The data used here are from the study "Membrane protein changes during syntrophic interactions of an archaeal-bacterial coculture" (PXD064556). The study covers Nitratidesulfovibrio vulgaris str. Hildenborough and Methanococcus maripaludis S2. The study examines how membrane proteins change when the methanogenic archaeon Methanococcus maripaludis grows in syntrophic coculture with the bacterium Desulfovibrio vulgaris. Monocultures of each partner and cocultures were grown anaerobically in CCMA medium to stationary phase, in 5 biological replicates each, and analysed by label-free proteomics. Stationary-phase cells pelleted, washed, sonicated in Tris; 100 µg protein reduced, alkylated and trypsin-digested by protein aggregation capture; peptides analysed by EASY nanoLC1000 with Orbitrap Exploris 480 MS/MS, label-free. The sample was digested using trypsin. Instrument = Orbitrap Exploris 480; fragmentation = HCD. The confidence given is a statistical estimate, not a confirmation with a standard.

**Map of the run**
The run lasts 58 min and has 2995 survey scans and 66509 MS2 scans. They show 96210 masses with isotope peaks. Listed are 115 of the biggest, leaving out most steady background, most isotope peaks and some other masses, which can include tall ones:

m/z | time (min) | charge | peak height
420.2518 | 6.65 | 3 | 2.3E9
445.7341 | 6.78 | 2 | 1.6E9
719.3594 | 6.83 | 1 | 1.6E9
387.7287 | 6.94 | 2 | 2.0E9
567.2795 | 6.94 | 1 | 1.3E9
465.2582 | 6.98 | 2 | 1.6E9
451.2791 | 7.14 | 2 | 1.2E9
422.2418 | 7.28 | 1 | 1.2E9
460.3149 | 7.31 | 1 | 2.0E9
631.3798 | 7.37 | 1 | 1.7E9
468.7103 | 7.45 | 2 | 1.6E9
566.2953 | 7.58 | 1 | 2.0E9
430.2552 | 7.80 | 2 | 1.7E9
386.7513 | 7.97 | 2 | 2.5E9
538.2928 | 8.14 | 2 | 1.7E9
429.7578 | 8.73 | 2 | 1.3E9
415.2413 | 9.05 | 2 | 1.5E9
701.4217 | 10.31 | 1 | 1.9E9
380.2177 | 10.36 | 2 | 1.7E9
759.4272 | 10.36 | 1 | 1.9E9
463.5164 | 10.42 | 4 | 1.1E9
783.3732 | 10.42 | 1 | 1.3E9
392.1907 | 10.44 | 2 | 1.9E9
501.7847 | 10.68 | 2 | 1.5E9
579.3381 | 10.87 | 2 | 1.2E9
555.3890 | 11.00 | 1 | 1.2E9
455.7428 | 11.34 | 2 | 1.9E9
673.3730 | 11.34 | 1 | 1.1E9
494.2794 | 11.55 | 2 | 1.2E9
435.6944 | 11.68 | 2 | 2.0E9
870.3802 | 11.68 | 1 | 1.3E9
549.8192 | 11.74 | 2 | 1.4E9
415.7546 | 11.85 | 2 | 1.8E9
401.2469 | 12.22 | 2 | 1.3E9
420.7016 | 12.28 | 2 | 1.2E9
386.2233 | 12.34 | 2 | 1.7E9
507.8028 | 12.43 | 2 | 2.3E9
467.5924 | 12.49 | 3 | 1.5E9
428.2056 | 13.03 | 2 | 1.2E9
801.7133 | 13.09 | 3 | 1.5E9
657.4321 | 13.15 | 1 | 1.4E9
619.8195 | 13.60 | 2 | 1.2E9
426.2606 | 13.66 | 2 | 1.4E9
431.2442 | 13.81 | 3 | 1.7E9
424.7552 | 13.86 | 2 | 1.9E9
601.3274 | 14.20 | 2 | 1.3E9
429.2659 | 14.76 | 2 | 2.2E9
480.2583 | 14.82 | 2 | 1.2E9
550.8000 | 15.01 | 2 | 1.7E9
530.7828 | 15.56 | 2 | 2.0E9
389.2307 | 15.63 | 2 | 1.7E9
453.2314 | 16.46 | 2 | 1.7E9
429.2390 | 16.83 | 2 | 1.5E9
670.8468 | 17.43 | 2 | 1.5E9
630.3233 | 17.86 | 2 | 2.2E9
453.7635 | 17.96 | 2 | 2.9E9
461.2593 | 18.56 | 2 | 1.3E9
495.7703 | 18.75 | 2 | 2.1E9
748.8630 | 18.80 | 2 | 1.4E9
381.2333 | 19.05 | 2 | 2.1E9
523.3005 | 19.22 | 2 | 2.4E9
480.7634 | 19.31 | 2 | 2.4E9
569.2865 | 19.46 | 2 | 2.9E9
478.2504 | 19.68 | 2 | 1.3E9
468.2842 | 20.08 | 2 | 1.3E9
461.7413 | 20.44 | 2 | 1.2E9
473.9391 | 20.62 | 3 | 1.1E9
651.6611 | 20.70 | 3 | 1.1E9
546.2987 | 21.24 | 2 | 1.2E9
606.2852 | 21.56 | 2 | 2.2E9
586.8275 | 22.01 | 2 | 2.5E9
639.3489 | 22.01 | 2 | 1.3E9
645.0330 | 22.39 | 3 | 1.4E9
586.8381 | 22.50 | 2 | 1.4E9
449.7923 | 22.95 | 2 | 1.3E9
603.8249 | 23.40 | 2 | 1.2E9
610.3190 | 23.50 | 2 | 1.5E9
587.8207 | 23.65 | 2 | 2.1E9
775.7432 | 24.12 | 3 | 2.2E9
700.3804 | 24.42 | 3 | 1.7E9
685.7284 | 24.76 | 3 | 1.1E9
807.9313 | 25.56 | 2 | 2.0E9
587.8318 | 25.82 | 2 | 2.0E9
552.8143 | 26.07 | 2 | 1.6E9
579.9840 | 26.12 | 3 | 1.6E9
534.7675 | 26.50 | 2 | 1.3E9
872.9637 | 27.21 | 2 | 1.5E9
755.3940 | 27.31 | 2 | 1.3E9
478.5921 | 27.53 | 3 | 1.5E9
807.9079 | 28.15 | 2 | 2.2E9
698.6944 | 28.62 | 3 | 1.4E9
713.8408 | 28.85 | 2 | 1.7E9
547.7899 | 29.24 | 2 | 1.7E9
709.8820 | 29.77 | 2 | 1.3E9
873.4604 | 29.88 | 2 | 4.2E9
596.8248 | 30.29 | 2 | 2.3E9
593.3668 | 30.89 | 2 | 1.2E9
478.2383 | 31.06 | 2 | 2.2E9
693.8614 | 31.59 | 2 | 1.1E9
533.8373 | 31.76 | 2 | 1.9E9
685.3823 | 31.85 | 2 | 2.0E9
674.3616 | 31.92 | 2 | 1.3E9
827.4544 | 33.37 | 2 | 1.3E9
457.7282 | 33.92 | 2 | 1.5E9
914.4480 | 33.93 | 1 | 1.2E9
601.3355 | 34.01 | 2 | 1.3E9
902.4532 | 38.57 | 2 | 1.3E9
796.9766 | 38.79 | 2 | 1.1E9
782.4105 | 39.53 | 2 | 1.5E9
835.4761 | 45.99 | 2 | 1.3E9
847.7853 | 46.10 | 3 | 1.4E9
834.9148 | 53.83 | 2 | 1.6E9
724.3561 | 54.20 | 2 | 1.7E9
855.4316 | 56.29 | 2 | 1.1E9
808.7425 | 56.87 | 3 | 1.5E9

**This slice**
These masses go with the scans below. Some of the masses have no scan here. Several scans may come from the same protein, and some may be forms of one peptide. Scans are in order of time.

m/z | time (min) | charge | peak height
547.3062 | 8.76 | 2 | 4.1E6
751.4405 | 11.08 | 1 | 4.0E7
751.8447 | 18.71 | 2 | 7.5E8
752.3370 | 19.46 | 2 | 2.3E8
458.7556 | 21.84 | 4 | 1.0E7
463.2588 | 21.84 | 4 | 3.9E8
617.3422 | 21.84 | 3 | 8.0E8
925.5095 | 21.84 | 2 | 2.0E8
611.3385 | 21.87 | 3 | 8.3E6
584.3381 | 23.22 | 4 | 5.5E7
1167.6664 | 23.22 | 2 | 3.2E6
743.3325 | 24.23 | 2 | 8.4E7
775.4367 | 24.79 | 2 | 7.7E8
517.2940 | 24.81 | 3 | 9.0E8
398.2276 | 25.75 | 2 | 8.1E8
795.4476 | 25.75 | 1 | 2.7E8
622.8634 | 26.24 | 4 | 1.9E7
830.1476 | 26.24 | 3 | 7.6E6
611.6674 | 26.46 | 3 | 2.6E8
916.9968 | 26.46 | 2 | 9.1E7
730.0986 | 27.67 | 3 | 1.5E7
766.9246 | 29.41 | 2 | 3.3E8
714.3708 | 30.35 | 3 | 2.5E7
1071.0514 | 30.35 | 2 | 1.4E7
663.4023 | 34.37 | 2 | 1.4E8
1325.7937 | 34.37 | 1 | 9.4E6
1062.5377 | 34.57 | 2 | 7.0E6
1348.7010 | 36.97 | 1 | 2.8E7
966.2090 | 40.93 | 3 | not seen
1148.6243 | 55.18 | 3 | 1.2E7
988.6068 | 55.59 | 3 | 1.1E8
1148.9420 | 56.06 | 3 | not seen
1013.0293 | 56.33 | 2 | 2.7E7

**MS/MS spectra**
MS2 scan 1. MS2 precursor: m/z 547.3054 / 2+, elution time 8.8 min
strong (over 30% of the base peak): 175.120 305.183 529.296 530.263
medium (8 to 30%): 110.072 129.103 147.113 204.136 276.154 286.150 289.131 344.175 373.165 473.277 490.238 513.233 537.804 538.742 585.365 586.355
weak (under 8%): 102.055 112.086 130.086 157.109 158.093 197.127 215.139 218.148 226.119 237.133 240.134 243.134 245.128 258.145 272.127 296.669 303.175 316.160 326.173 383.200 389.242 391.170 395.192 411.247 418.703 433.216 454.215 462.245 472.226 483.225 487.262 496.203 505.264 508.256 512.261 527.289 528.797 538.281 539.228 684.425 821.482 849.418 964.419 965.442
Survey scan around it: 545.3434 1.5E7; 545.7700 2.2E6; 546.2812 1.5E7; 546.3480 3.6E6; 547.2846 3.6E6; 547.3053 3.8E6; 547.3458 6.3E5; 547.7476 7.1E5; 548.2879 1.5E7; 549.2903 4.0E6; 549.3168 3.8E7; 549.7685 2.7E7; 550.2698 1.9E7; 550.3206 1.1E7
Fragment annotation: none made
Likeliest peptide: unidentified

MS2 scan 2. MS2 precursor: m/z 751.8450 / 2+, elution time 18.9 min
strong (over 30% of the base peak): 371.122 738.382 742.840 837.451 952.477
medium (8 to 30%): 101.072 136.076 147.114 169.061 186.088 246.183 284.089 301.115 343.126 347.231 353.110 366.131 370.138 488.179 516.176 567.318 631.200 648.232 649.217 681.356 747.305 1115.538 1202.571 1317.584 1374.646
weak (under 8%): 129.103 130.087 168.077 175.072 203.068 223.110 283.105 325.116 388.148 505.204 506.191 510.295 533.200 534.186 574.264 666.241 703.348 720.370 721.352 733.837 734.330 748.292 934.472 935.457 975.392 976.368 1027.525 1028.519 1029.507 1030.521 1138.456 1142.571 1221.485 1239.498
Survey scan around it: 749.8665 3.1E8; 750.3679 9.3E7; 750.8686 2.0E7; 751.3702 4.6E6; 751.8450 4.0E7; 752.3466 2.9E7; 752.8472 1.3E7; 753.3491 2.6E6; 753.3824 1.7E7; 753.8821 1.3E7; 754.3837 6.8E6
Fragment annotation: 101.07 [a1], 129.10 [y1-H2O], 130.09 [y1-NH3], 136.08 [imm Y], 147.11 [y1], 168.08 [b2-H2O], 169.06 [b2-NH3], 175.07 [int DS-CO], 186.09 [b2], 203.07 [int DS], 246.18 [y2], 283.11 [b3-H2O], 284.09 [b3-NH3], 301.12 [b3], 347.23 [y3], 366.13 [int DSY], 370.14 [b4-H2O], 371.12 [b4-NH3], 388.15 [b4], 510.30 [y4], 533.20 [b5-H2O], 534.19 [b5-NH3], 567.32 [y5], 648.23 [b6-H2O], 649.22 [b6-NH3], 666.24 [b6], 681.36 [y6], 720.37 [y7-H2O], 721.35 [y7-NH3], 738.38 [y7], 742.84 [prec-H2O²⁺], 747.31 [b7-H2O], 837.45 [y8], 934.47 [y9-H2O], 935.46 [y9-NH3], 952.48 [y9], 975.39 [b10-H2O], 976.37 [b10-NH3], 1115.54 [y10], 1138.46 [b11-H2O], 1202.57 [y11], 1239.50 [b12-H2O]
Likeliest peptide: QGDSYDVGNGYTVK [very high]
Source protein: S-layer protein (slp, Q6M088, Methanococcus maripaludis)

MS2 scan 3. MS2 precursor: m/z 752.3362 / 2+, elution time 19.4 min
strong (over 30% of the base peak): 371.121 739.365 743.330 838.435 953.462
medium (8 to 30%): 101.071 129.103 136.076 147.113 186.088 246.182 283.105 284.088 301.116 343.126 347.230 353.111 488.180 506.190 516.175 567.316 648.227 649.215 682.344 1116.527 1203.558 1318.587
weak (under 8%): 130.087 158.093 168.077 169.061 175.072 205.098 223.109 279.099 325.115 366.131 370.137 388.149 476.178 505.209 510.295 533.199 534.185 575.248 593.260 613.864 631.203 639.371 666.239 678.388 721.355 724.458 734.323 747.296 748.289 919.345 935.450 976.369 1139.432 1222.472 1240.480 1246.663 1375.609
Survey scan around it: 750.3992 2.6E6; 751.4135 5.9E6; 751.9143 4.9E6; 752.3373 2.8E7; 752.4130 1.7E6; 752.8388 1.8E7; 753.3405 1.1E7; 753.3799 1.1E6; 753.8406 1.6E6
Compared with scan 2, this peptide measures about 0.98 Da heavier. Recurring here: scan 2's b3, b4, b6, y1, y2, y3, y4 and y5. Shifted by that mass: scan 2's y6 to 682.34, y7 to 739.37, y8 to 838.44, y9 to 953.46, y10 to 1116.53.
Fragment annotation: 101.07 [a1], 129.10 [y1-H2O], 130.09 [y1-NH3], 136.08 [imm Y], 147.11 [y1], 158.09 [a2], 168.08 [b2-H2O], 169.06 [b2-NH3], 186.09 [b2], 246.18 [y2], 279.10 [int YD], 283.11 [b3-H2O], 284.09 [b3-NH3], 301.12 [b3], 347.23 [y3], 366.13 [int DSY], 370.14 [b4-H2O], 371.12 [b4-NH3], 388.15 [b4], 510.30 [y4], 533.20 [b5-H2O], 534.19 [b5-NH3], 567.32 [y5], 648.23 [b6-H2O], 649.22 [b6-NH3], 666.24 [b6], 682.34 [y6], 721.36 [y7-H2O], 739.37 [y7], 743.33 [prec-H2O²⁺], 747.30 [b7-H2O], 838.44 [y8], 919.35 [b9-H2O], 935.45 [y9-H2O], 953.46 [y9], 976.37 [b10-H2O], 1116.53 [y10], 1139.43 [b11-H2O], 1203.56 [y11], 1240.48 [b12-H2O], 1318.59 [y12], 1375.61 [y13]
Likeliest peptide: QGDSYDVGN[Deamidated]GYTVK [very high]
Source protein: S-layer protein (slp, Q6M088, Methanococcus maripaludis)

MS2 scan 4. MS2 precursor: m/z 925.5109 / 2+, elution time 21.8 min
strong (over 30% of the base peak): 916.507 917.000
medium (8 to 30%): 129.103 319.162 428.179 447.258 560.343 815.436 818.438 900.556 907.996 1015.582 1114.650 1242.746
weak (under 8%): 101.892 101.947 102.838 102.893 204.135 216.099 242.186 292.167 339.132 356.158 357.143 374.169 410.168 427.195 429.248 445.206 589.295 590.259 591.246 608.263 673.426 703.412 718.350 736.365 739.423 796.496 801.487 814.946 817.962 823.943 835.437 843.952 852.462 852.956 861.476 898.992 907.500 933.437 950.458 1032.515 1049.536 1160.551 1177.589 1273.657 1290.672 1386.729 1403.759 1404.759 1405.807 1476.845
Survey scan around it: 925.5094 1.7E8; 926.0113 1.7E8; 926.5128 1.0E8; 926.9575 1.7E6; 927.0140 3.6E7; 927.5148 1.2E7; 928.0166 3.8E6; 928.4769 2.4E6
Fragment annotation: 129.10 [y1-H2O], 204.14 [y2], 216.10 [b2], 242.19 [int LK], 292.17 [int YK], 319.16 [y3], 356.16 [b4-H2O], 357.14 [b4-NH3], 374.17 [b4], 427.20 [b5-H2O], 428.18 [b5-NH3], 429.25 [y4-H2O], 445.21 [b5], 447.26 [y4], 560.34 [y5], 589.30 [b11²⁺], 590.26 [b6-H2O], 591.25 [b6-NH3], 673.43 [y6], 703.41 [y12²⁺], 718.35 [b7-H2O], 736.37 [b7], 801.49 [y7], 814.95 [b15-H2O²⁺], 815.44 [b15-NH3²⁺], 817.96 [y15²⁺], 823.94 [b15²⁺], 835.44 [b8], 852.46 [b16²⁺], 852.96 [b16²⁺ iso1], 861.48 [y16²⁺], 900.56 [y8], 916.51 [prec-H2O²⁺], 917.00 [prec-NH3²⁺], 933.44 [b9-NH3], 950.46 [b9], 1015.58 [y9], 1049.54 [b10], 1114.65 [y10], 1177.59 [b11], 1242.75 [y11], 1273.66 [b12-NH3], 1290.67 [b12], 1386.73 [b13-NH3], 1403.76 [b13], 1404.76 [b13 iso1], 1405.81 [y12], 1476.85 [y13]
Likeliest peptide: QSGTAYKVDVQLLKDGK [very high]
Source protein: S-layer protein (slp, Q6M088, Methanococcus maripaludis)

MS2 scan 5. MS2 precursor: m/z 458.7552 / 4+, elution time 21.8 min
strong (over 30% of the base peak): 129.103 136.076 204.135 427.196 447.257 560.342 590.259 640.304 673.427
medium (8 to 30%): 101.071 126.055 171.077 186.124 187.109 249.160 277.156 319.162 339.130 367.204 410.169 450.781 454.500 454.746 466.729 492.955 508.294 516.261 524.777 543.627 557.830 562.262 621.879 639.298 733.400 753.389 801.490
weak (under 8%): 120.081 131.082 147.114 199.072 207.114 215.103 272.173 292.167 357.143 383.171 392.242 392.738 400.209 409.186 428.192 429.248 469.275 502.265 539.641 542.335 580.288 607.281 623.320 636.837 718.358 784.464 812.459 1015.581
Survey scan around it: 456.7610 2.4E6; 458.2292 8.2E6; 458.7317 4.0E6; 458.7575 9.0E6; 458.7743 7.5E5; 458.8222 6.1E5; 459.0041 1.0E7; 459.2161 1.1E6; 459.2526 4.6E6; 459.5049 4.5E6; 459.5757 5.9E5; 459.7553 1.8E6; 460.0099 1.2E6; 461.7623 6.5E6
Against scan 4, this peptide measures about 18.02 Da lighter. The peaks in common include that scan's y2, y3, y4, y5, y6, y7 and y9. Moved by the same mass, divided by the ion's charge: that scan's b5 to 427.20, b7 to 718.36, b11²⁺ to 580.29.
Fragment annotation: 101.07 [a1], 129.10 [y1-H2O], 136.08 [imm Y], 147.11 [y1], 186.12 [y2-H2O], 187.11 [y2-NH3], 199.07 [b2-NH3], 204.14 [y2], 215.10 [int VD], 292.17 [int YK], 319.16 [y3], 339.13 [b4-NH3], 392.24 [y7-H2O²⁺], 392.74 [y7-NH3²⁺], 400.21 [b8-H2O²⁺], 409.19 [b5-H2O], 410.17 [b5-NH3], 427.20 [b5], 429.25 [y4-H2O], 447.26 [y4], 450.78 [y8²⁺], 454.50 [prec-NH3⁴⁺], 466.73 [b9²⁺], 469.28 [y12³⁺], 492.96 [y13³⁺], 508.29 [y9²⁺], 516.26 [b10²⁺], 539.64 [y15³⁺], 542.34 [y5-H2O], 543.63 [b15³⁺], 557.83 [y10²⁺], 560.34 [y5], 562.26 [a6], 580.29 [b11²⁺], 590.26 [b6], 621.88 [y11²⁺], 636.84 [b12²⁺], 673.43 [y6], 718.36 [b7], 784.46 [y7-NH3], 801.49 [y7], 1015.58 [y9]
Likeliest peptide: QSGT[Dehydrated]AYKVDVQLLKDGK [moderate]; alternatively QS[Dehydrated]GTAYKVDVQLLKDGK [very low]
Positional isomers that this scan does not fully resolve.
Source protein: S-layer protein (slp, Q6M088, Methanococcus maripaludis)

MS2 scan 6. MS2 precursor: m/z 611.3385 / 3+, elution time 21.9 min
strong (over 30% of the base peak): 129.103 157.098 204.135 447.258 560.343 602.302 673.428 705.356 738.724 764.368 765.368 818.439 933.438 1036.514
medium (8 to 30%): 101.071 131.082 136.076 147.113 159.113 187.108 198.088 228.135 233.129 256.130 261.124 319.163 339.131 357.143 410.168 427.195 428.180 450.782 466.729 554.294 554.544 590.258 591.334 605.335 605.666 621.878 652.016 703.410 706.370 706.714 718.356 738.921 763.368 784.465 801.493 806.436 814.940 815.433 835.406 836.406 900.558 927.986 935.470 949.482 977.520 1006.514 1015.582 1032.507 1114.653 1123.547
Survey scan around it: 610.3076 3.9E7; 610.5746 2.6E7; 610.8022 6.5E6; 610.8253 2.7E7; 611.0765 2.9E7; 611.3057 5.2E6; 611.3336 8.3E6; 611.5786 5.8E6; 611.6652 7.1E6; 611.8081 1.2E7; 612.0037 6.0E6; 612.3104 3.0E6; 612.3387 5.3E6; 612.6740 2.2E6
Relative to scan 4, this peptide measures about 18.01 Da lighter. The peaks in common include scan 4's y4, y5, y6, y7, y8, y9, y10 and y12²⁺. Moved by the same mass, divided by the ion's charge: scan 4's b5 to 427.20, b7 to 718.36, b15²⁺ to 814.94.
Fragment annotation: 101.07 [a1], 129.10 [y1-H2O], 136.08 [imm Y], 147.11 [y1], 187.11 [y2-NH3], 198.09 [b2-H2O], 204.14 [y2], 228.14 [int VQ], 319.16 [y3], 339.13 [b4-NH3], 410.17 [b5-NH3], 427.20 [b5], 447.26 [y4], 450.78 [y8²⁺], 466.73 [b9²⁺], 560.34 [y5], 590.26 [b6], 605.34 [prec-H2O³⁺], 605.67 [prec-NH3³⁺], 621.88 [y11²⁺], 673.43 [y6], 703.41 [y12²⁺], 718.36 [b7], 738.92 [y13²⁺], 784.47 [y7-NH3], 801.49 [y7], 814.94 [b15²⁺], 900.56 [y8], 1015.58 [y9], 1114.65 [y10]
Likeliest peptide: QSGT[Dehydrated]AYKVDVQLLKDGK [low]; alternatively QS[Dehydrated]GTAYKVDVQLLKDGK [very low]
Positional isomers that this scan does not fully resolve.
Source protein: S-layer protein (slp, Q6M088, Methanococcus maripaludis)

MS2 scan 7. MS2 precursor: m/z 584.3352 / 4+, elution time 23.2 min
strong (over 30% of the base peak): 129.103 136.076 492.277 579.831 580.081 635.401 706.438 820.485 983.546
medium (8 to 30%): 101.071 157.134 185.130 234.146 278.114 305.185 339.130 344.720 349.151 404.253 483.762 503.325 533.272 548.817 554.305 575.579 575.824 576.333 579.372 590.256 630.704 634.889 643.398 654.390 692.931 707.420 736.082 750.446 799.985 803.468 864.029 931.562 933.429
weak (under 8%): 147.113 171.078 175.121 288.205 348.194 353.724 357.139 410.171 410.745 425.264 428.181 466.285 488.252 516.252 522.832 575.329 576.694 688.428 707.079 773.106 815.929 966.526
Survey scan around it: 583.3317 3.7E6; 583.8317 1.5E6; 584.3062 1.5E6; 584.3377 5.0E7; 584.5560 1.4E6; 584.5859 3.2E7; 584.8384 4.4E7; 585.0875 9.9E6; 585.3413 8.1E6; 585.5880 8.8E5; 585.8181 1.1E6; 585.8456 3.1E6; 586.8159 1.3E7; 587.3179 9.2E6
Fragment annotation: 101.07 [a1], 129.10 [y1-H2O], 136.08 [imm Y], 147.11 [y1], 234.15 [y2], 305.19 [y3], 344.72 [y7²⁺], 357.14 [b4-NH3], 404.25 [y4], 428.18 [b5-NH3], 466.29 [y9²⁺], 503.33 [y5], 522.83 [y10²⁺], 579.37 [y11²⁺], 579.83 [prec-H2O⁴⁺], 580.08 [prec-NH3⁴⁺], 590.26 [b6-H2O], 630.70 [y17³⁺], 634.89 [y12-NH3²⁺], 643.40 [y12²⁺], 654.39 [y18³⁺], 692.93 [y13²⁺], 707.08 [y20³⁺], 707.42 [y20³⁺ iso1], 736.08 [y21³⁺], 750.45 [y14²⁺], 799.99 [y15²⁺], 803.47 [y8], 864.03 [y16²⁺], 931.56 [y9], 933.43 [b9-NH3]
Likeliest peptide: QSGTAYKVDVQLLKDGKVVASK [very high]
Source protein: S-layer protein (slp, Q6M088, Methanococcus maripaludis)

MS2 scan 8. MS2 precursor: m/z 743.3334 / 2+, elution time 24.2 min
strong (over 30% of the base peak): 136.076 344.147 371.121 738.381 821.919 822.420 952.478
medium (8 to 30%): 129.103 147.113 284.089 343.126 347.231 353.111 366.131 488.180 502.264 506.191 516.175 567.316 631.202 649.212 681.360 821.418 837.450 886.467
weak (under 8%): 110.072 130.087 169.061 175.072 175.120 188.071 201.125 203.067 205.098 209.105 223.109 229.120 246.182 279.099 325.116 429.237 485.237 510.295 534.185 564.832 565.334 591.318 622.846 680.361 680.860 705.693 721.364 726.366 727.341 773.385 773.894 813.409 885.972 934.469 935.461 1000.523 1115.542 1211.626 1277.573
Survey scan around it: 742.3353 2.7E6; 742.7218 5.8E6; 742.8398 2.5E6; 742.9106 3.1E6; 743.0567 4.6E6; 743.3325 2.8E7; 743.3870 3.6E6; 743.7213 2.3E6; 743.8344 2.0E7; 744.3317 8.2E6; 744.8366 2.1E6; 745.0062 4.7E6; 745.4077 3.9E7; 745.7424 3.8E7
Against scan 2, this peptide measures about 17.02 Da lighter. The peaks in common include that scan's y3, y4, y5, y6, y7, y8, y9 and y10. Moved by the same mass: that scan's b2 to 169.06, b3 to 284.09, b4 to 371.12, b6 to 649.21.
Fragment annotation: 129.10 [y1-H2O], 130.09 [y1-NH3], 136.08 [imm Y], 147.11 [y1], 169.06 [b2], 175.07 [int DS-CO], 201.13 [int TV], 203.07 [int DS], 246.18 [y2], 279.10 [int YD], 284.09 [b3], 343.13 [a4], 347.23 [y3], 353.11 [b4-H2O], 366.13 [int DSY], 371.12 [b4], 506.19 [a5], 510.30 [y4], 516.18 [b5-H2O], 534.19 [b5], 567.32 [y5], 631.20 [b6-H2O], 649.21 [b6], 681.36 [y6], 738.38 [y7], 837.45 [y8], 934.47 [y9-H2O], 952.48 [y9], 1115.54 [y10]
Likeliest peptide: [Gln->pyro-Glu]-QGDSYDVGNGYTVK [very high]
Source protein: S-layer protein (slp, Q6M088, Methanococcus maripaludis)

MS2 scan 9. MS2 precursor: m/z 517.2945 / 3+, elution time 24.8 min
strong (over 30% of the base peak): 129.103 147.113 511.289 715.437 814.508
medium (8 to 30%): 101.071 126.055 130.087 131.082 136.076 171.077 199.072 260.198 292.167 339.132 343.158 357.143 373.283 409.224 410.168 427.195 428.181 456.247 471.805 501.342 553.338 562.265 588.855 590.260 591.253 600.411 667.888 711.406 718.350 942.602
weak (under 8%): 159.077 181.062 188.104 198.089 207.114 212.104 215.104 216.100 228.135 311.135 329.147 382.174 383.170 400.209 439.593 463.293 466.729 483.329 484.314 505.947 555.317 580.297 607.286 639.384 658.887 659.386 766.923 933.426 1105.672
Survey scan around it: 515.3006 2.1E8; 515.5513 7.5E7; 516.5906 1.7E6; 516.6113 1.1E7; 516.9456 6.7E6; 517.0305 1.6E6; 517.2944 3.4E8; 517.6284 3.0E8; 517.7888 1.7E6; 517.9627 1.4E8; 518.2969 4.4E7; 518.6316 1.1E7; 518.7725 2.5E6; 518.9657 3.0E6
Compared with scan 4, the neutral mass is about 300.15 Da lighter. The peaks in common include that scan's b2. Moved by the same mass: that scan's y4 to 147.11 (y1 here), y5 to 260.20 (y2 here), y6 to 373.28 (y3 here), y7 to 501.34 (y4 here), y8 to 600.41 (y5 here).
Fragment annotation: 101.07 [a1], 129.10 [y1-H2O], 130.09 [y1-NH3], 131.08 [int GT-CO], 136.08 [imm Y], 147.11 [y1], 159.08 [int GT], 188.10 [a2], 198.09 [b2-H2O], 199.07 [b2-NH3], 215.10 [int VD], 216.10 [b2], 228.14 [int VQ], 260.20 [y2], 292.17 [int YK], 357.14 [b4-NH3], 373.28 [y3], 427.20 [b5-H2O], 428.18 [b5-NH3], 456.25 [int DVQL], 463.29 [y8-NH3²⁺], 466.73 [b9-H2O²⁺], 471.81 [y8²⁺], 483.33 [y4-H2O], 484.31 [y4-NH3], 501.34 [y4], 511.29 [prec-H2O³⁺], 553.34 [y9²⁺], 580.30 [b11-H2O²⁺], 588.86 [y10²⁺], 590.26 [b6-H2O], 600.41 [y5], 639.38 [y11²⁺], 658.89 [y12-H2O²⁺], 659.39 [y12-H2O²⁺ iso1], 667.89 [y12²⁺], 711.41 [y13²⁺], 715.44 [y6], 718.35 [b7-H2O], 814.51 [y7], 942.60 [y8], 1105.67 [y9]
Likeliest peptide: QSGTAYKVDVQLLK [very high]
Source protein: S-layer protein (slp, Q6M088, Methanococcus maripaludis)

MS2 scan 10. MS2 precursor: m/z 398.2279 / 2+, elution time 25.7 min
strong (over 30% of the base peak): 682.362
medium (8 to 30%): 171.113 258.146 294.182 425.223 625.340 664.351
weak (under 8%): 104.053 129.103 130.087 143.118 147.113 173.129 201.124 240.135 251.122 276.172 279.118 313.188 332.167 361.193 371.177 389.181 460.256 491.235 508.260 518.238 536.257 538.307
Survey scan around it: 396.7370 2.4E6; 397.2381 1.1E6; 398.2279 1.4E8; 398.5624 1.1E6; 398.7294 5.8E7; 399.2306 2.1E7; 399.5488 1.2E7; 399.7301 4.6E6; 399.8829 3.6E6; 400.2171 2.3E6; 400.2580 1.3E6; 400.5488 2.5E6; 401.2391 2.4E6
Fragment annotation: 104.05 [imm M], 129.10 [y1-H2O], 130.09 [y1-NH3], 143.12 [a2], 147.11 [y1], 171.11 [b2], 173.13 [int SL-CO], 201.12 [int SL], 240.14 [b3-H2O], 251.12 [int MF-CO], 258.15 [b3], 276.17 [y2-H2O], 279.12 [int MF], 294.18 [y2], 332.17 [int SLM], 425.22 [y3], 538.31 [y4], 625.34 [y5], 664.35 [y6-H2O], 682.36 [y6]
Likeliest peptide: IGSLMFK [very high]
Source protein: S-layer protein (slp, Q6M088, Methanococcus maripaludis)

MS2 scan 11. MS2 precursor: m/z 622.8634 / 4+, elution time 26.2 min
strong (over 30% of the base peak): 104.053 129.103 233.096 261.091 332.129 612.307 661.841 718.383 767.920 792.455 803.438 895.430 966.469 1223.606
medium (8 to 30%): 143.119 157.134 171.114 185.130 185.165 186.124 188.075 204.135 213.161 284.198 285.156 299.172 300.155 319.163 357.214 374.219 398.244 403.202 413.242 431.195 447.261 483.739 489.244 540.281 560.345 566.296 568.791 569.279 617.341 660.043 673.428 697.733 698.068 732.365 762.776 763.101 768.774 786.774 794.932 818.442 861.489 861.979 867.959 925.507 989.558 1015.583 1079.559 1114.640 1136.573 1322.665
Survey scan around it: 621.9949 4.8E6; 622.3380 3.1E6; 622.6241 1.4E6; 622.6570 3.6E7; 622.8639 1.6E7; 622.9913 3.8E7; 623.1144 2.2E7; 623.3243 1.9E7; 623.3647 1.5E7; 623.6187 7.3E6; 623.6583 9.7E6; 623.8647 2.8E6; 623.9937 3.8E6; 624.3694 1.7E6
Against scan 4, the neutral mass is about 638.42 Da heavier. The peaks in common include that scan's y2, y3, y4, y5, y6, y9, y10 and y16²⁺.
Fragment annotation: 129.10 [y1-H2O], 157.13 [a2], 185.13 [b2], 186.12 [y2-H2O], 204.14 [y2], 299.17 [b3], 319.16 [y3], 398.24 [b4], 447.26 [y4], 560.35 [y5], 617.34 [y17³⁺], 660.04 [y18³⁺], 673.43 [y6], 697.73 [y19³⁺], 698.07 [y19³⁺ iso1], 768.77 [y21³⁺], 792.46 [y22³⁺], 794.93 [b15²⁺], 861.49 [y16²⁺], 925.51 [y17²⁺], 989.56 [y18²⁺], 1015.58 [y9], 1114.64 [y10]
Likeliest peptide: IANVLKQSGTAYKVDVQLLKDGK [very high]
Source protein: S-layer protein (slp, Q6M088, Methanococcus maripaludis)

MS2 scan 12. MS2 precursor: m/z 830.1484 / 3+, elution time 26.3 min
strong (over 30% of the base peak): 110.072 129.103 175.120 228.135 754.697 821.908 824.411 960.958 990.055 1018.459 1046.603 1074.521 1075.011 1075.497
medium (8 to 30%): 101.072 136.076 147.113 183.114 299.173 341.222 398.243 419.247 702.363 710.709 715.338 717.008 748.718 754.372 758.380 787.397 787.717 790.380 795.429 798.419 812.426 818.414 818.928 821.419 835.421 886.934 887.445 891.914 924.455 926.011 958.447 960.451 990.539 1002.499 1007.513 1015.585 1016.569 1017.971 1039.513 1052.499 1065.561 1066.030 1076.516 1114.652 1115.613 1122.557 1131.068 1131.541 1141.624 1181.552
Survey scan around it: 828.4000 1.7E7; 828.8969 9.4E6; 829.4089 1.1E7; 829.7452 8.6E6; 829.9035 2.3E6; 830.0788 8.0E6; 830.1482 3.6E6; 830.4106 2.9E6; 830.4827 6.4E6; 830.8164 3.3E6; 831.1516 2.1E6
Same neutral mass as scan 11, at another charge and at about the same time. Recurring here: scan 11's b3, b4, y9 and y10.
Fragment annotation: 101.07 [imm Q], 129.10 [y1-H2O], 136.08 [imm Y], 147.11 [y1], 299.17 [b3], 398.24 [b4], 419.25 [b8-NH3²⁺], 1015.59 [y9], 1114.65 [y10]
Likeliest peptide: IANVLKQSGTAYKVDVQLLKDGK [low]
Source protein: S-layer protein (slp, Q6M088, Methanococcus maripaludis), if the peptide is right

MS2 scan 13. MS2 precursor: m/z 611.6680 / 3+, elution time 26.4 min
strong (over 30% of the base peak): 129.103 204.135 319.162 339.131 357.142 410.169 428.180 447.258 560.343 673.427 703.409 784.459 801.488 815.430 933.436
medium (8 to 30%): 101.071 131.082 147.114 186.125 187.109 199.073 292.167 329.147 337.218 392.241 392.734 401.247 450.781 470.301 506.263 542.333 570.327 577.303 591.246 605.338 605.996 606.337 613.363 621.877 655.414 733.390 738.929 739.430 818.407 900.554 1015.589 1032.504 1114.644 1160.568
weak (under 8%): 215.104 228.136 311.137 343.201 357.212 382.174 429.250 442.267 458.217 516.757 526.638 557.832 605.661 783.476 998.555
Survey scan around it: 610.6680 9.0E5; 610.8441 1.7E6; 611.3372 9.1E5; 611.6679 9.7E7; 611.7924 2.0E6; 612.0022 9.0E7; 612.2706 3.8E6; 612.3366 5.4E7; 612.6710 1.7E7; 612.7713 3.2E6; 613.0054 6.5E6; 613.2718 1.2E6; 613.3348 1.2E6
Against scan 4, the neutral mass is about 17.03 Da lighter. Shared peaks include scan 4's y4, y5, y6, y7, y8, y9, y10 and y12²⁺. Moved by the same mass: that scan's b2 to 199.07, b4 to 357.14, b5 to 428.18, b8 to 818.41, b9 to 933.44.
Fragment annotation: 101.07 [imm Q], 129.10 [y1-H2O], 147.11 [y1], 186.13 [y2-H2O], 187.11 [y2-NH3], 199.07 [b2], 204.14 [y2], 215.10 [int VD], 228.14 [int VQ], 292.17 [int YK], 319.16 [y3], 329.15 [a4], 337.22 [y6²⁺], 339.13 [b4-H2O], 343.20 [int KVD], 357.14 [b4], 357.21 [int LKD], 392.24 [y7-H2O²⁺], 392.73 [y7-NH3²⁺], 401.25 [y7²⁺], 410.17 [b5-H2O], 428.18 [b5], 429.25 [y4-H2O], 442.27 [y8-NH3²⁺], 447.26 [y4], 450.78 [y8²⁺], 458.22 [b9-H2O²⁺], 470.30 [int LLKD], 506.26 [int YKVD], 516.76 [b10²⁺], 526.64 [y14³⁺], 542.33 [y5-H2O], 557.83 [y10²⁺], 560.34 [y5], 591.25 [b6], 605.66 [prec-H2O³⁺], 606.00 [prec-NH3³⁺], 613.36 [y11-NH3²⁺], 621.88 [y11²⁺], 655.41 [y6-H2O], 673.43 [y6], 703.41 [y12²⁺], 738.93 [y13²⁺], 739.43 [y13²⁺ iso1], 783.48 [y7-H2O], 784.46 [y7-NH3], 801.49 [y7], 815.43 [b15²⁺], 818.41 [b8], 900.55 [y8], 933.44 [b9], 998.56 [y9-NH3], 1015.59 [y9], 1032.50 [b10], 1114.64 [y10], 1160.57 [b11]
Likeliest peptide: [Gln->pyro-Glu]-QSGTAYKVDVQLLKDGK [very high]
Source protein: S-layer protein (slp, Q6M088, Methanococcus maripaludis)

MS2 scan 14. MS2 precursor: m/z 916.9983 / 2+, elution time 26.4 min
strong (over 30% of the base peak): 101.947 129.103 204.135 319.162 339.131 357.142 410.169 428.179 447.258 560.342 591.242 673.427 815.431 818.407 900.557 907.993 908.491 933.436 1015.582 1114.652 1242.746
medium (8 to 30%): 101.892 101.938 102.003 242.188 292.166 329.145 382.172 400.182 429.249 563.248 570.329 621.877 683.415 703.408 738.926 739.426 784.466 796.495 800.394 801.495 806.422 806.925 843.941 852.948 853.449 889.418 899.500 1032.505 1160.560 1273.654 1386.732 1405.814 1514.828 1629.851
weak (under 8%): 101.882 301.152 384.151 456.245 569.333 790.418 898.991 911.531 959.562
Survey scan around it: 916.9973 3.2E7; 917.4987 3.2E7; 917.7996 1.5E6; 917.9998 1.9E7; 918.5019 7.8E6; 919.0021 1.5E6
Same neutral mass as scan 13, in a different charge state and at about the same time. The peaks in common include scan 13's y5, y6, y8, y9, y10, y11²⁺, y12²⁺ and y13²⁺.
Fragment annotation: 129.10 [y1-H2O], 204.14 [y2], 242.19 [int LK], 292.17 [int YK], 301.15 [y3-H2O], 319.16 [y3], 329.15 [a4], 339.13 [b4-H2O], 357.14 [b4], 400.18 [a5], 410.17 [b5-H2O], 428.18 [b5], 429.25 [y4-H2O], 447.26 [y4], 456.25 [int DVQL], 560.34 [y5], 563.25 [a6], 591.24 [b6], 621.88 [y11²⁺], 673.43 [y6], 703.41 [y12²⁺], 738.93 [y13²⁺], 739.43 [y13²⁺ iso1], 784.47 [y7-NH3], 800.39 [b8-H2O], 806.42 [b15-H2O²⁺], 806.93 [b15-NH3²⁺], 815.43 [b15²⁺], 818.41 [b8], 843.94 [b16²⁺], 900.56 [y8], 907.99 [prec-H2O²⁺], 908.49 [prec-H2O²⁺ iso1], 933.44 [b9], 1015.58 [y9], 1032.51 [b10], 1114.65 [y10], 1160.56 [b11], 1242.75 [y11], 1273.65 [b12], 1386.73 [b13], 1405.81 [y12], 1514.83 [b14], 1629.85 [b15]
Likeliest peptide: [Gln->pyro-Glu]-QSGTAYKVDVQLLKDGK [very high]
Source protein: S-layer protein (slp, Q6M088, Methanococcus maripaludis)

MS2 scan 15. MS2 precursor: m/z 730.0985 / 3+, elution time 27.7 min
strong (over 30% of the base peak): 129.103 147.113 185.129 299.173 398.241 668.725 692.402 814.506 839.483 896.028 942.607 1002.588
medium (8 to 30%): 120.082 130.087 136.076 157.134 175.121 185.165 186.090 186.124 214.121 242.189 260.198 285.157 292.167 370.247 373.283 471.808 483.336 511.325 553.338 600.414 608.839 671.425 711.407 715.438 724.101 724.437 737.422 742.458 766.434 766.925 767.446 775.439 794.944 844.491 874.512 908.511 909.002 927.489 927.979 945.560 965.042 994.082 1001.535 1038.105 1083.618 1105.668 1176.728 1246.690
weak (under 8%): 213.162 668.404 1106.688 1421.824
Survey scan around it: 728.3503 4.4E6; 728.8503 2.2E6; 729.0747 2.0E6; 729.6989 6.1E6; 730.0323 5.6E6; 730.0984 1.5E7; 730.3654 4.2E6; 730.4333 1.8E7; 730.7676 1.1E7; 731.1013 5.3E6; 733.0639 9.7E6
Compared with scan 11, the neutral mass is about 300.15 Da lighter. Shared peaks include scan 11's b2, b3, b4 and b15²⁺. Moved by the same mass: scan 11's y4 to 147.11 (y1 here), y5 to 260.20 (y2 here), y6 to 373.28 (y3 here), y9 to 715.44 (y6 here), y10 to 814.51 (y7 here).
Fragment annotation: 129.10 [y1-H2O], 130.09 [y1-NH3], 136.08 [imm Y], 147.11 [y1], 157.13 [a2], 185.13 [b2], 185.17 [int VL-CO], 186.09 [int AN], 186.12 [int NV-CO], 213.16 [int VL], 214.12 [int NV], 242.19 [y2-H2O], 260.20 [y2], 285.16 [int ANV], 292.17 [int YK], 299.17 [b3], 370.25 [a4], 373.28 [y3], 398.24 [b4], 471.81 [y8²⁺], 511.33 [b5], 553.34 [y9²⁺], 600.41 [y5], 668.73 [y18³⁺], 692.40 [y19³⁺], 711.41 [y13²⁺], 715.44 [y6], 724.10 [prec-H2O³⁺], 724.44 [prec-H2O³⁺ iso1], 737.42 [b14²⁺], 766.43 [y14-H2O²⁺], 766.93 [y14-NH3²⁺], 775.44 [y14²⁺], 794.94 [b15²⁺], 814.51 [y7], 839.48 [y15²⁺], 844.49 [b16²⁺], 896.03 [y16²⁺], 908.51 [b17²⁺], 942.61 [y8], 945.56 [y17²⁺], 965.04 [b18²⁺], 994.08 [y18-NH3²⁺], 1002.59 [y18²⁺], 1038.11 [y19²⁺], 1083.62 [b11], 1105.67 [y9], 1246.69 [b12], 1421.82 [y13]
Likeliest peptide: IANVLKQSGTAYKVDVQLLK [very high]
Source protein: S-layer protein (slp, Q6M088, Methanococcus maripaludis)

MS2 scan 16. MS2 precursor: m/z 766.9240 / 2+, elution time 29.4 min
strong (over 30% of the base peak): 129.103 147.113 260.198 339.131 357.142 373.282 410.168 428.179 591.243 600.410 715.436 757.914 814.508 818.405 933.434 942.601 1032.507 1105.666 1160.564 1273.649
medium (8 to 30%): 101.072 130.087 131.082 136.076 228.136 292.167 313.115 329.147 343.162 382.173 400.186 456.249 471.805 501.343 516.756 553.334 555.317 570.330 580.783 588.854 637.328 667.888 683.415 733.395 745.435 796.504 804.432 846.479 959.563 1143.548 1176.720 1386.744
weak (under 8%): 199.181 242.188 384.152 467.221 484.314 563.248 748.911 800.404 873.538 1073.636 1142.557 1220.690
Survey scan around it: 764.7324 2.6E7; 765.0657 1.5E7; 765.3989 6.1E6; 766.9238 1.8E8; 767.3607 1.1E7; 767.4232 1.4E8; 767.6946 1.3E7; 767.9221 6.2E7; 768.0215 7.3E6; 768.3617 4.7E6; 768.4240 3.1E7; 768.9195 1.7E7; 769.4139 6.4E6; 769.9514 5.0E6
Compared with scan 9, this peptide measures about 17.03 Da lighter. Shared peaks include that scan's y6, y7, y8, y8²⁺, y9, y9²⁺, y10²⁺ and y12²⁺.
Fragment annotation: 101.07 [imm Q], 129.10 [y1-H2O], 130.09 [y1-NH3], 136.08 [imm Y], 147.11 [y1], 228.14 [int VQ], 242.19 [y2-H2O], 260.20 [y2], 292.17 [int YK], 329.15 [a4], 339.13 [b4-H2O], 343.16 [int DVQ], 357.14 [b4], 373.28 [y3], 400.19 [a5], 410.17 [b5-H2O], 428.18 [b5], 456.25 [int DVQL], 467.22 [b9²⁺], 471.81 [y8²⁺], 484.31 [y4-NH3], 501.34 [y4], 516.76 [b10²⁺], 553.33 [y9²⁺], 563.25 [a6], 580.78 [b11²⁺], 588.85 [y10²⁺], 591.24 [b6], 600.41 [y5], 637.33 [b12²⁺], 667.89 [y12²⁺], 715.44 [y6], 757.91 [prec-H2O²⁺], 800.40 [b8-H2O], 814.51 [y7], 818.41 [b8], 933.43 [b9], 942.60 [y8], 1032.51 [b10], 1105.67 [y9], 1142.56 [b11-H2O], 1160.56 [b11], 1273.65 [b12]
Likeliest peptide: [Gln->pyro-Glu]-QSGTAYKVDVQLLK [very high]
Source protein: S-layer protein (slp, Q6M088, Methanococcus maripaludis)

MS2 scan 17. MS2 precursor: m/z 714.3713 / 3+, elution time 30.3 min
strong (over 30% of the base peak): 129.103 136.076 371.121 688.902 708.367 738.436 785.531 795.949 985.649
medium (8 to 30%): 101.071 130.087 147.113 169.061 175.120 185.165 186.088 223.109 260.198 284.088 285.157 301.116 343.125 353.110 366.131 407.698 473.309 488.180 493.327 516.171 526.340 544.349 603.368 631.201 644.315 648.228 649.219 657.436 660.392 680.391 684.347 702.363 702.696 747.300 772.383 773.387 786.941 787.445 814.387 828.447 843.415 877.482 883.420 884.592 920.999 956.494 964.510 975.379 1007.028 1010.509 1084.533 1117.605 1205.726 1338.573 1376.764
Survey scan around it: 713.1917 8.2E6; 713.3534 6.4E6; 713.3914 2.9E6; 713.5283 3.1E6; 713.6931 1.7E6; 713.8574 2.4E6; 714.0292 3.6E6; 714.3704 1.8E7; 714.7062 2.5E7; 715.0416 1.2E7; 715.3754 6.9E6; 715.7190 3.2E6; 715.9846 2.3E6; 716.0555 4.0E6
Compared with scan 2, this peptide measures about 638.42 Da heavier. The peaks in common include that scan's b2, b3 and y1. Moved by the same mass: that scan's y2 to 884.59 (y8 here), y3 to 985.65 (y9 here), y5 to 1205.73 (y11 here).
Fragment annotation: 101.07 [a1], 129.10 [y1-H2O], 130.09 [y1-NH3], 136.08 [imm Y], 147.11 [y1], 169.06 [b2-NH3], 186.09 [b2], 260.20 [y2], 284.09 [b3-NH3], 285.16 [int ANV], 301.12 [b3], 366.13 [int DSY], 371.12 [b4-NH3], 473.31 [y4], 493.33 [y9²⁺], 544.35 [y5], 603.37 [y11²⁺], 648.23 [b6-H2O], 649.22 [b6-NH3], 657.44 [y6], 660.39 [y12²⁺], 680.39 [y13-NH3²⁺], 688.90 [y13²⁺], 708.37 [prec-H2O³⁺], 738.44 [y14²⁺], 747.30 [b7-H2O], 785.53 [y7], 786.94 [y15-H2O²⁺], 787.45 [y15-NH3²⁺], 795.95 [y15²⁺], 877.48 [y16²⁺], 884.59 [y8], 921.00 [y17²⁺], 975.38 [b10-H2O], 985.65 [y9], 1007.03 [y19²⁺], 1205.73 [y11], 1338.57 [b13-H2O]
Likeliest peptide: QGDSYDVGNGYTVKIANVLK [very high]
Source protein: S-layer protein (slp, Q6M088, Methanococcus maripaludis)

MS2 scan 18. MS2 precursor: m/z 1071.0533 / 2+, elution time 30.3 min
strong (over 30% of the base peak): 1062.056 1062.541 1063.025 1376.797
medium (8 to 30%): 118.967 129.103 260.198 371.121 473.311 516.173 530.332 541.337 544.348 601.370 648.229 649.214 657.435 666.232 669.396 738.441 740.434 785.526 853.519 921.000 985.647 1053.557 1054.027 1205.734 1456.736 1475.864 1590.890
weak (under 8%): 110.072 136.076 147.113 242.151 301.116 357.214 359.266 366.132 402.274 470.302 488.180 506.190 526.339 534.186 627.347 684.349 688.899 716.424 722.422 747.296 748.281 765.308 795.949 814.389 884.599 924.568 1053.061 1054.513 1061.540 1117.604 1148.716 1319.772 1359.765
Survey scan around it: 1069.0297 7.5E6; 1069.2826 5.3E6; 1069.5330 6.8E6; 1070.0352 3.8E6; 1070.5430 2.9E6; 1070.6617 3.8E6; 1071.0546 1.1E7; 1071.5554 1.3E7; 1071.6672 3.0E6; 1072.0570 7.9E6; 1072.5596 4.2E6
Same neutral mass as scan 17, at another charge and at about the same time. Shared peaks include that scan's y7, y8, y9, y11, y13²⁺, y14²⁺, y15²⁺ and y17²⁺.
Fragment annotation: 129.10 [y1-H2O], 136.08 [imm Y], 147.11 [y1], 260.20 [y2], 301.12 [b3], 359.27 [y3], 366.13 [int DSY], 371.12 [b4-NH3], 473.31 [y4], 534.19 [b5-NH3], 544.35 [y5], 648.23 [b6-H2O], 649.21 [b6-NH3], 657.44 [y6], 666.23 [b6], 688.90 [y13²⁺], 738.44 [y14²⁺], 747.30 [b7-H2O], 748.28 [b7-NH3], 765.31 [b7], 785.53 [y7], 795.95 [y15²⁺], 884.60 [y8], 921.00 [y17²⁺], 985.65 [y9], 1062.06 [prec-H2O²⁺], 1062.54 [prec-NH3²⁺], 1148.72 [y10], 1205.73 [y11], 1319.77 [y12], 1359.77 [y13-NH3], 1376.80 [y13], 1475.86 [y14], 1590.89 [y15]
Likeliest peptide: QGDSYDVGNGYTVKIANVLK [very high]
Source protein: S-layer protein (slp, Q6M088, Methanococcus maripaludis)

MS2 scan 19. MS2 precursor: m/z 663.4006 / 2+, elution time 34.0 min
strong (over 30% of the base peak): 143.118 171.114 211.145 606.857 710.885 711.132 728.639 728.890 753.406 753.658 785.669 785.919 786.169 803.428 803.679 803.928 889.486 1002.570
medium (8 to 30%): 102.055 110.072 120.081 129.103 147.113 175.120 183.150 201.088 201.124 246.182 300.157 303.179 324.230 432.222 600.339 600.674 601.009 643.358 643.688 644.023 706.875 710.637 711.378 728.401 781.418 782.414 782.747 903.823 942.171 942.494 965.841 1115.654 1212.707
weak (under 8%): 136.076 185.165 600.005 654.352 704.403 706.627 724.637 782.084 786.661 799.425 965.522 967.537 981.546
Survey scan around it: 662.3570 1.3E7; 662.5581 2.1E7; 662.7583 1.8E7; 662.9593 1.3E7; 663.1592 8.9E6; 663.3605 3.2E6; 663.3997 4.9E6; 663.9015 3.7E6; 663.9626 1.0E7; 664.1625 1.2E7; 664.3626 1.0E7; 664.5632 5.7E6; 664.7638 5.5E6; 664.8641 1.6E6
Fragment annotation: 102.06 [imm E], 129.10 [y1-H2O], 147.11 [y1], 183.15 [a2], 211.15 [b2], 246.18 [y2], 324.23 [b3], 606.86 [y11²⁺], 704.40 [y6], 889.49 [y8], 981.55 [b9], 1002.57 [y9], 1115.65 [y10], 1212.71 [y11]
Likeliest peptide: IPLLGQEMVVVK [very high]
Source protein: S-layer protein (slp, Q6M088, Methanococcus maripaludis)

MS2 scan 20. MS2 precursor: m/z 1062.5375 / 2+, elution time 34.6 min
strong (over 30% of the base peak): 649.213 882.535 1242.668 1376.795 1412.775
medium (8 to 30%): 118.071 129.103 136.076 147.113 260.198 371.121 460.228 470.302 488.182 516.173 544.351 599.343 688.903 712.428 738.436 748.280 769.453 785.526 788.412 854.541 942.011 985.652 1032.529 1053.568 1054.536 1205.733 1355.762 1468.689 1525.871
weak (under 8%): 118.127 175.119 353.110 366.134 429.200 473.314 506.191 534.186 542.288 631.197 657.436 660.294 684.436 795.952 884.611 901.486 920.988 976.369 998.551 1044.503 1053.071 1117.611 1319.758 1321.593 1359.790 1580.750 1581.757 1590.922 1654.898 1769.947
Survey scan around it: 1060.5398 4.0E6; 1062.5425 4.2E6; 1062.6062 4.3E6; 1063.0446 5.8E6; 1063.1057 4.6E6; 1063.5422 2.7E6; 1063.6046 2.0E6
Compared with scan 18, the neutral mass is about 17.03 Da lighter. Recurring here: scan 18's y9, y11, y12, y13, y13²⁺, y14²⁺, y15²⁺ and y17²⁺. Moved by the same mass: that scan's b6 to 649.21, b7 to 748.28.
Fragment annotation: 129.10 [y1-H2O], 136.08 [imm Y], 147.11 [y1], 260.20 [y2], 353.11 [b4-H2O], 366.13 [int DSY], 371.12 [b4], 473.31 [y4], 506.19 [a5], 516.17 [b5-H2O], 534.19 [b5], 544.35 [y5], 631.20 [b6-H2O], 649.21 [b6], 657.44 [y6], 688.90 [y13²⁺], 738.44 [y14²⁺], 748.28 [b7], 785.53 [y7], 795.95 [y15²⁺], 920.99 [y17²⁺], 976.37 [b10], 985.65 [y9], 1205.73 [y11], 1319.76 [y12], 1376.80 [y13], 1580.75 [b15], 1581.76 [b15 iso1]
Likeliest peptide: [Gln->pyro-Glu]-QGDSYDVGNGYTVKIANVLK [very high]
Source protein: S-layer protein (slp, Q6M088, Methanococcus maripaludis)

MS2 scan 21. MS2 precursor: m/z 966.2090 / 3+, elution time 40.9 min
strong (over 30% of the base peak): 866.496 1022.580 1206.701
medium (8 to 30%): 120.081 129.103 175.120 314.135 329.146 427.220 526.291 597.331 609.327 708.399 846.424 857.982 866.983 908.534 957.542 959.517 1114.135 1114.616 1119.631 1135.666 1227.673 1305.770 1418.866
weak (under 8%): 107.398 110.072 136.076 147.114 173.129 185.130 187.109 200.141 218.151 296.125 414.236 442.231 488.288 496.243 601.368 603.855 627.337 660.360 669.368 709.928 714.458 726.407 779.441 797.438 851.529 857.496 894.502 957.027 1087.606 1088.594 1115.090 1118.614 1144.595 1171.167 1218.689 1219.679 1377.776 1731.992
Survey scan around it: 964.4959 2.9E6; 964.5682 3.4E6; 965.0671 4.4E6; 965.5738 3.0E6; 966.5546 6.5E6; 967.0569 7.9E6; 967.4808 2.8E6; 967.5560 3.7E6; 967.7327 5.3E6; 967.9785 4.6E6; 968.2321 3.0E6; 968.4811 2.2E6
Fragment annotation: 129.10 [y1-H2O], 147.11 [y1], 187.11 [a2], 200.14 [y2-H2O], 218.15 [y2], 329.15 [b3], 414.24 [a4], 442.23 [b4], 660.36 [y6], 669.37 [b6], 846.42 [y8], 894.50 [y25³⁺], 957.03 [y18²⁺], 959.52 [y9], 1087.61 [y10], 1118.61 [b21²⁺], 1218.69 [y23-H2O²⁺], 1227.67 [y23²⁺]
Likeliest peptide: DVNINIGEKVSVLNAEIKLADIEAEAK selected as M+1 [high]
Source protein: S-layer protein (slp, Q6M088, Methanococcus maripaludis)
Likely co-fragmented peptide: SLPSELVAINGHLLALER, charge 2, m/z 966.55; its peaks: 175.12 [y1], 488.29 [y4], 601.37 [y5], 627.34 [b6], 714.46 [y6], 726.41 [b7], 797.44 [b8], 908.53 [y8], 1022.58 [y9], 1135.67 [y10], 1206.70 [y11], 1305.77 [y12], 1731.99 [y16]

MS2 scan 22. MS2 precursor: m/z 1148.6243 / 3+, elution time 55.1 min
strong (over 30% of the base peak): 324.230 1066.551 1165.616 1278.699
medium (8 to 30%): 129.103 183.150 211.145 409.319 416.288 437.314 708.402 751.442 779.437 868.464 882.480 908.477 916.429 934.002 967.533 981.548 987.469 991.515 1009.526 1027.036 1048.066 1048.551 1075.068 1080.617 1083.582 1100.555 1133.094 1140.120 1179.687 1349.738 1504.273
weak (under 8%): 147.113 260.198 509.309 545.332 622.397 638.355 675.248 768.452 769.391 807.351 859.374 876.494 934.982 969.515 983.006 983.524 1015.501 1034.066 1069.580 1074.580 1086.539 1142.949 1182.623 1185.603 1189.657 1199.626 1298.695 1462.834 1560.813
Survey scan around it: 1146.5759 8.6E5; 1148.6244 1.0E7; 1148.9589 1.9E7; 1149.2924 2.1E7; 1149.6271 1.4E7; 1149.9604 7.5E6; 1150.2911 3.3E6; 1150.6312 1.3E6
Compared with scan 19, this peptide measures about 2118.06 Da heavier. The peaks in common include scan 19's b2, b3, b9 and y1.
Fragment annotation: 129.10 [y1-H2O], 147.11 [y1], 183.15 [a2], 211.15 [b2], 260.20 [y2], 324.23 [b3], 409.32 [a4], 416.29 [y4], 437.31 [b4], 509.31 [int PLLGQ], 545.33 [y5], 622.40 [b6], 638.36 [int PLLGQE], 708.40 [y6], 751.44 [b7], 768.45 [b14²⁺], 779.44 [y7], 876.49 [b16²⁺], 882.48 [b8], 908.48 [y8], 934.00 [b17²⁺], 981.55 [b9], 983.01 [b18-NH3²⁺], 991.52 [b18²⁺], 1009.53 [y9], 1048.07 [b19²⁺], 1066.55 [y10], 1074.58 [b20-H2O²⁺], 1075.07 [b20-NH3²⁺], 1080.62 [b10], 1083.58 [b20²⁺], 1133.09 [y21²⁺], 1140.12 [b21²⁺], 1142.95 [prec-NH3³⁺], 1165.62 [y11], 1179.69 [b11], 1182.62 [y22²⁺], 1189.66 [b22²⁺], 1278.70 [y12], 1349.74 [y13], 1462.83 [y14], 1504.27 [y28²⁺], 1560.81 [y29²⁺]
Likeliest peptide: IPLLGQEMVVVKLDTDDDLAIVGTEAYEGVIK [very high]
Source protein: S-layer protein (slp, Q6M088, Methanococcus maripaludis)

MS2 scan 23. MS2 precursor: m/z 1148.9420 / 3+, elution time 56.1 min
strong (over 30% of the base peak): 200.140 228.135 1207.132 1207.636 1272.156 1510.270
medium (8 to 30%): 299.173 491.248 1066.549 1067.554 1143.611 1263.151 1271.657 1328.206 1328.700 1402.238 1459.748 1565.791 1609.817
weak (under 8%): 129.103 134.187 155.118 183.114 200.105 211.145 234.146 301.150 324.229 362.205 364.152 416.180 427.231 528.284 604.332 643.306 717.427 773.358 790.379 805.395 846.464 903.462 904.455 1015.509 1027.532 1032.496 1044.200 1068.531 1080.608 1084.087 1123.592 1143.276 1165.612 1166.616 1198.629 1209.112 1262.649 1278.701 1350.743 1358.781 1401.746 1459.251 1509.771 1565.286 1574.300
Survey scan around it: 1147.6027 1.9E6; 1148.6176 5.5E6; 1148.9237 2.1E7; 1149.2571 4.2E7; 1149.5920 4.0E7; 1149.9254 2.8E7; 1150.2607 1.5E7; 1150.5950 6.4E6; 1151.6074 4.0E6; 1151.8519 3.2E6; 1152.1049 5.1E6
Fragment annotation: 129.10 [y1-H2O], 211.15 [b2], 324.23 [b3], 904.46 [y17²⁺], 1066.55 [y10], 1067.55 [y10 iso1], 1080.61 [b10], 1165.61 [y11], 1166.62 [y11 iso1], 1278.70 [y12]
Likeliest peptide: IPLLGQEMVVVKLDTDDDLAIVGTEAYEGVIK selected as M+1 [very low]
Source protein: S-layer protein (slp, Q6M088, Methanococcus maripaludis), if the peptide is right

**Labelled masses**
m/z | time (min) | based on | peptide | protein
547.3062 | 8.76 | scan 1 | no label | -
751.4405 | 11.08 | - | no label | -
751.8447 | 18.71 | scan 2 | QGDSYDVGNGYTVK | slp
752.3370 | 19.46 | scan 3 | QGDSYDVGN[Deamidated]GYTVK | slp
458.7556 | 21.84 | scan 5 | QSGT[Dehydrated]AYKVDVQLLKDGK (site uncertain) | slp
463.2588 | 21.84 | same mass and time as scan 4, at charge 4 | QSGTAYKVDVQLLKDGK | slp
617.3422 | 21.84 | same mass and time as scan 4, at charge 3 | QSGTAYKVDVQLLKDGK | slp
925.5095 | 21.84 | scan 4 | QSGTAYKVDVQLLKDGK | slp
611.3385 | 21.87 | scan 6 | QSGT[Dehydrated]AYKVDVQLLKDGK (site uncertain) | slp
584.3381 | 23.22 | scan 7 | QSGTAYKVDVQLLKDGKVVASK | slp
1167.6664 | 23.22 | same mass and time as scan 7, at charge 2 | QSGTAYKVDVQLLKDGKVVASK | slp
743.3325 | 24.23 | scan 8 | [Gln->pyro-Glu]-QGDSYDVGNGYTVK | slp
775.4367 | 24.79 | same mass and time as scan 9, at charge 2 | QSGTAYKVDVQLLK | slp
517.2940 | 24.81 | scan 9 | QSGTAYKVDVQLLK | slp
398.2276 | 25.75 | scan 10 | IGSLMFK | slp
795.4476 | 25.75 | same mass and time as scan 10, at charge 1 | IGSLMFK | slp
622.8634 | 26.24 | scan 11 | IANVLKQSGTAYKVDVQLLKDGK | slp
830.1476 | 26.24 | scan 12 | IANVLKQSGTAYKVDVQLLKDGK (uncertain) | slp, if the peptide is right
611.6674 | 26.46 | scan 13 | [Gln->pyro-Glu]-QSGTAYKVDVQLLKDGK | slp
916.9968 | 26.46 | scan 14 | [Gln->pyro-Glu]-QSGTAYKVDVQLLKDGK | slp
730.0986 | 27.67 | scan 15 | IANVLKQSGTAYKVDVQLLK | slp
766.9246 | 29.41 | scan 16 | [Gln->pyro-Glu]-QSGTAYKVDVQLLK | slp
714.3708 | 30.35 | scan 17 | QGDSYDVGNGYTVKIANVLK | slp
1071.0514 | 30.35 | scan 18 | QGDSYDVGNGYTVKIANVLK | slp
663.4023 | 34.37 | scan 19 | IPLLGQEMVVVK | slp
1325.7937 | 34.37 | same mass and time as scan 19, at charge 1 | IPLLGQEMVVVK | slp
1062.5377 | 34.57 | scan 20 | [Gln->pyro-Glu]-QGDSYDVGNGYTVKIANVLK | slp
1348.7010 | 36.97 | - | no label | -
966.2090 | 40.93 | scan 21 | DVNINIGEKVSVLNAEIKLADIEAEAK selected as M+1 | slp
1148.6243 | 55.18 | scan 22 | IPLLGQEMVVVKLDTDDDLAIVGTEAYEGVIK | slp
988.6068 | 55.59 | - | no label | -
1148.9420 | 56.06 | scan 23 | IPLLGQEMVVVKLDTDDDLAIVGTEAYEGVIK selected as M+1 (only a guess) | slp, if the peptide is right
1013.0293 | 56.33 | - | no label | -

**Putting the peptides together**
- Scans 2, 3, 4, 5, 6, 7, 8, 9, 10, 11, 13, 14, 15, 16, 17, 18, 19, 20, 21 and 22: 11 peptides of S-layer protein (slp, Q6M088, Methanococcus maripaludis). These scans cover residues 73-79, 251-324 and 459-485 of its 575 residues. Scans 12 and 23 may belong here too.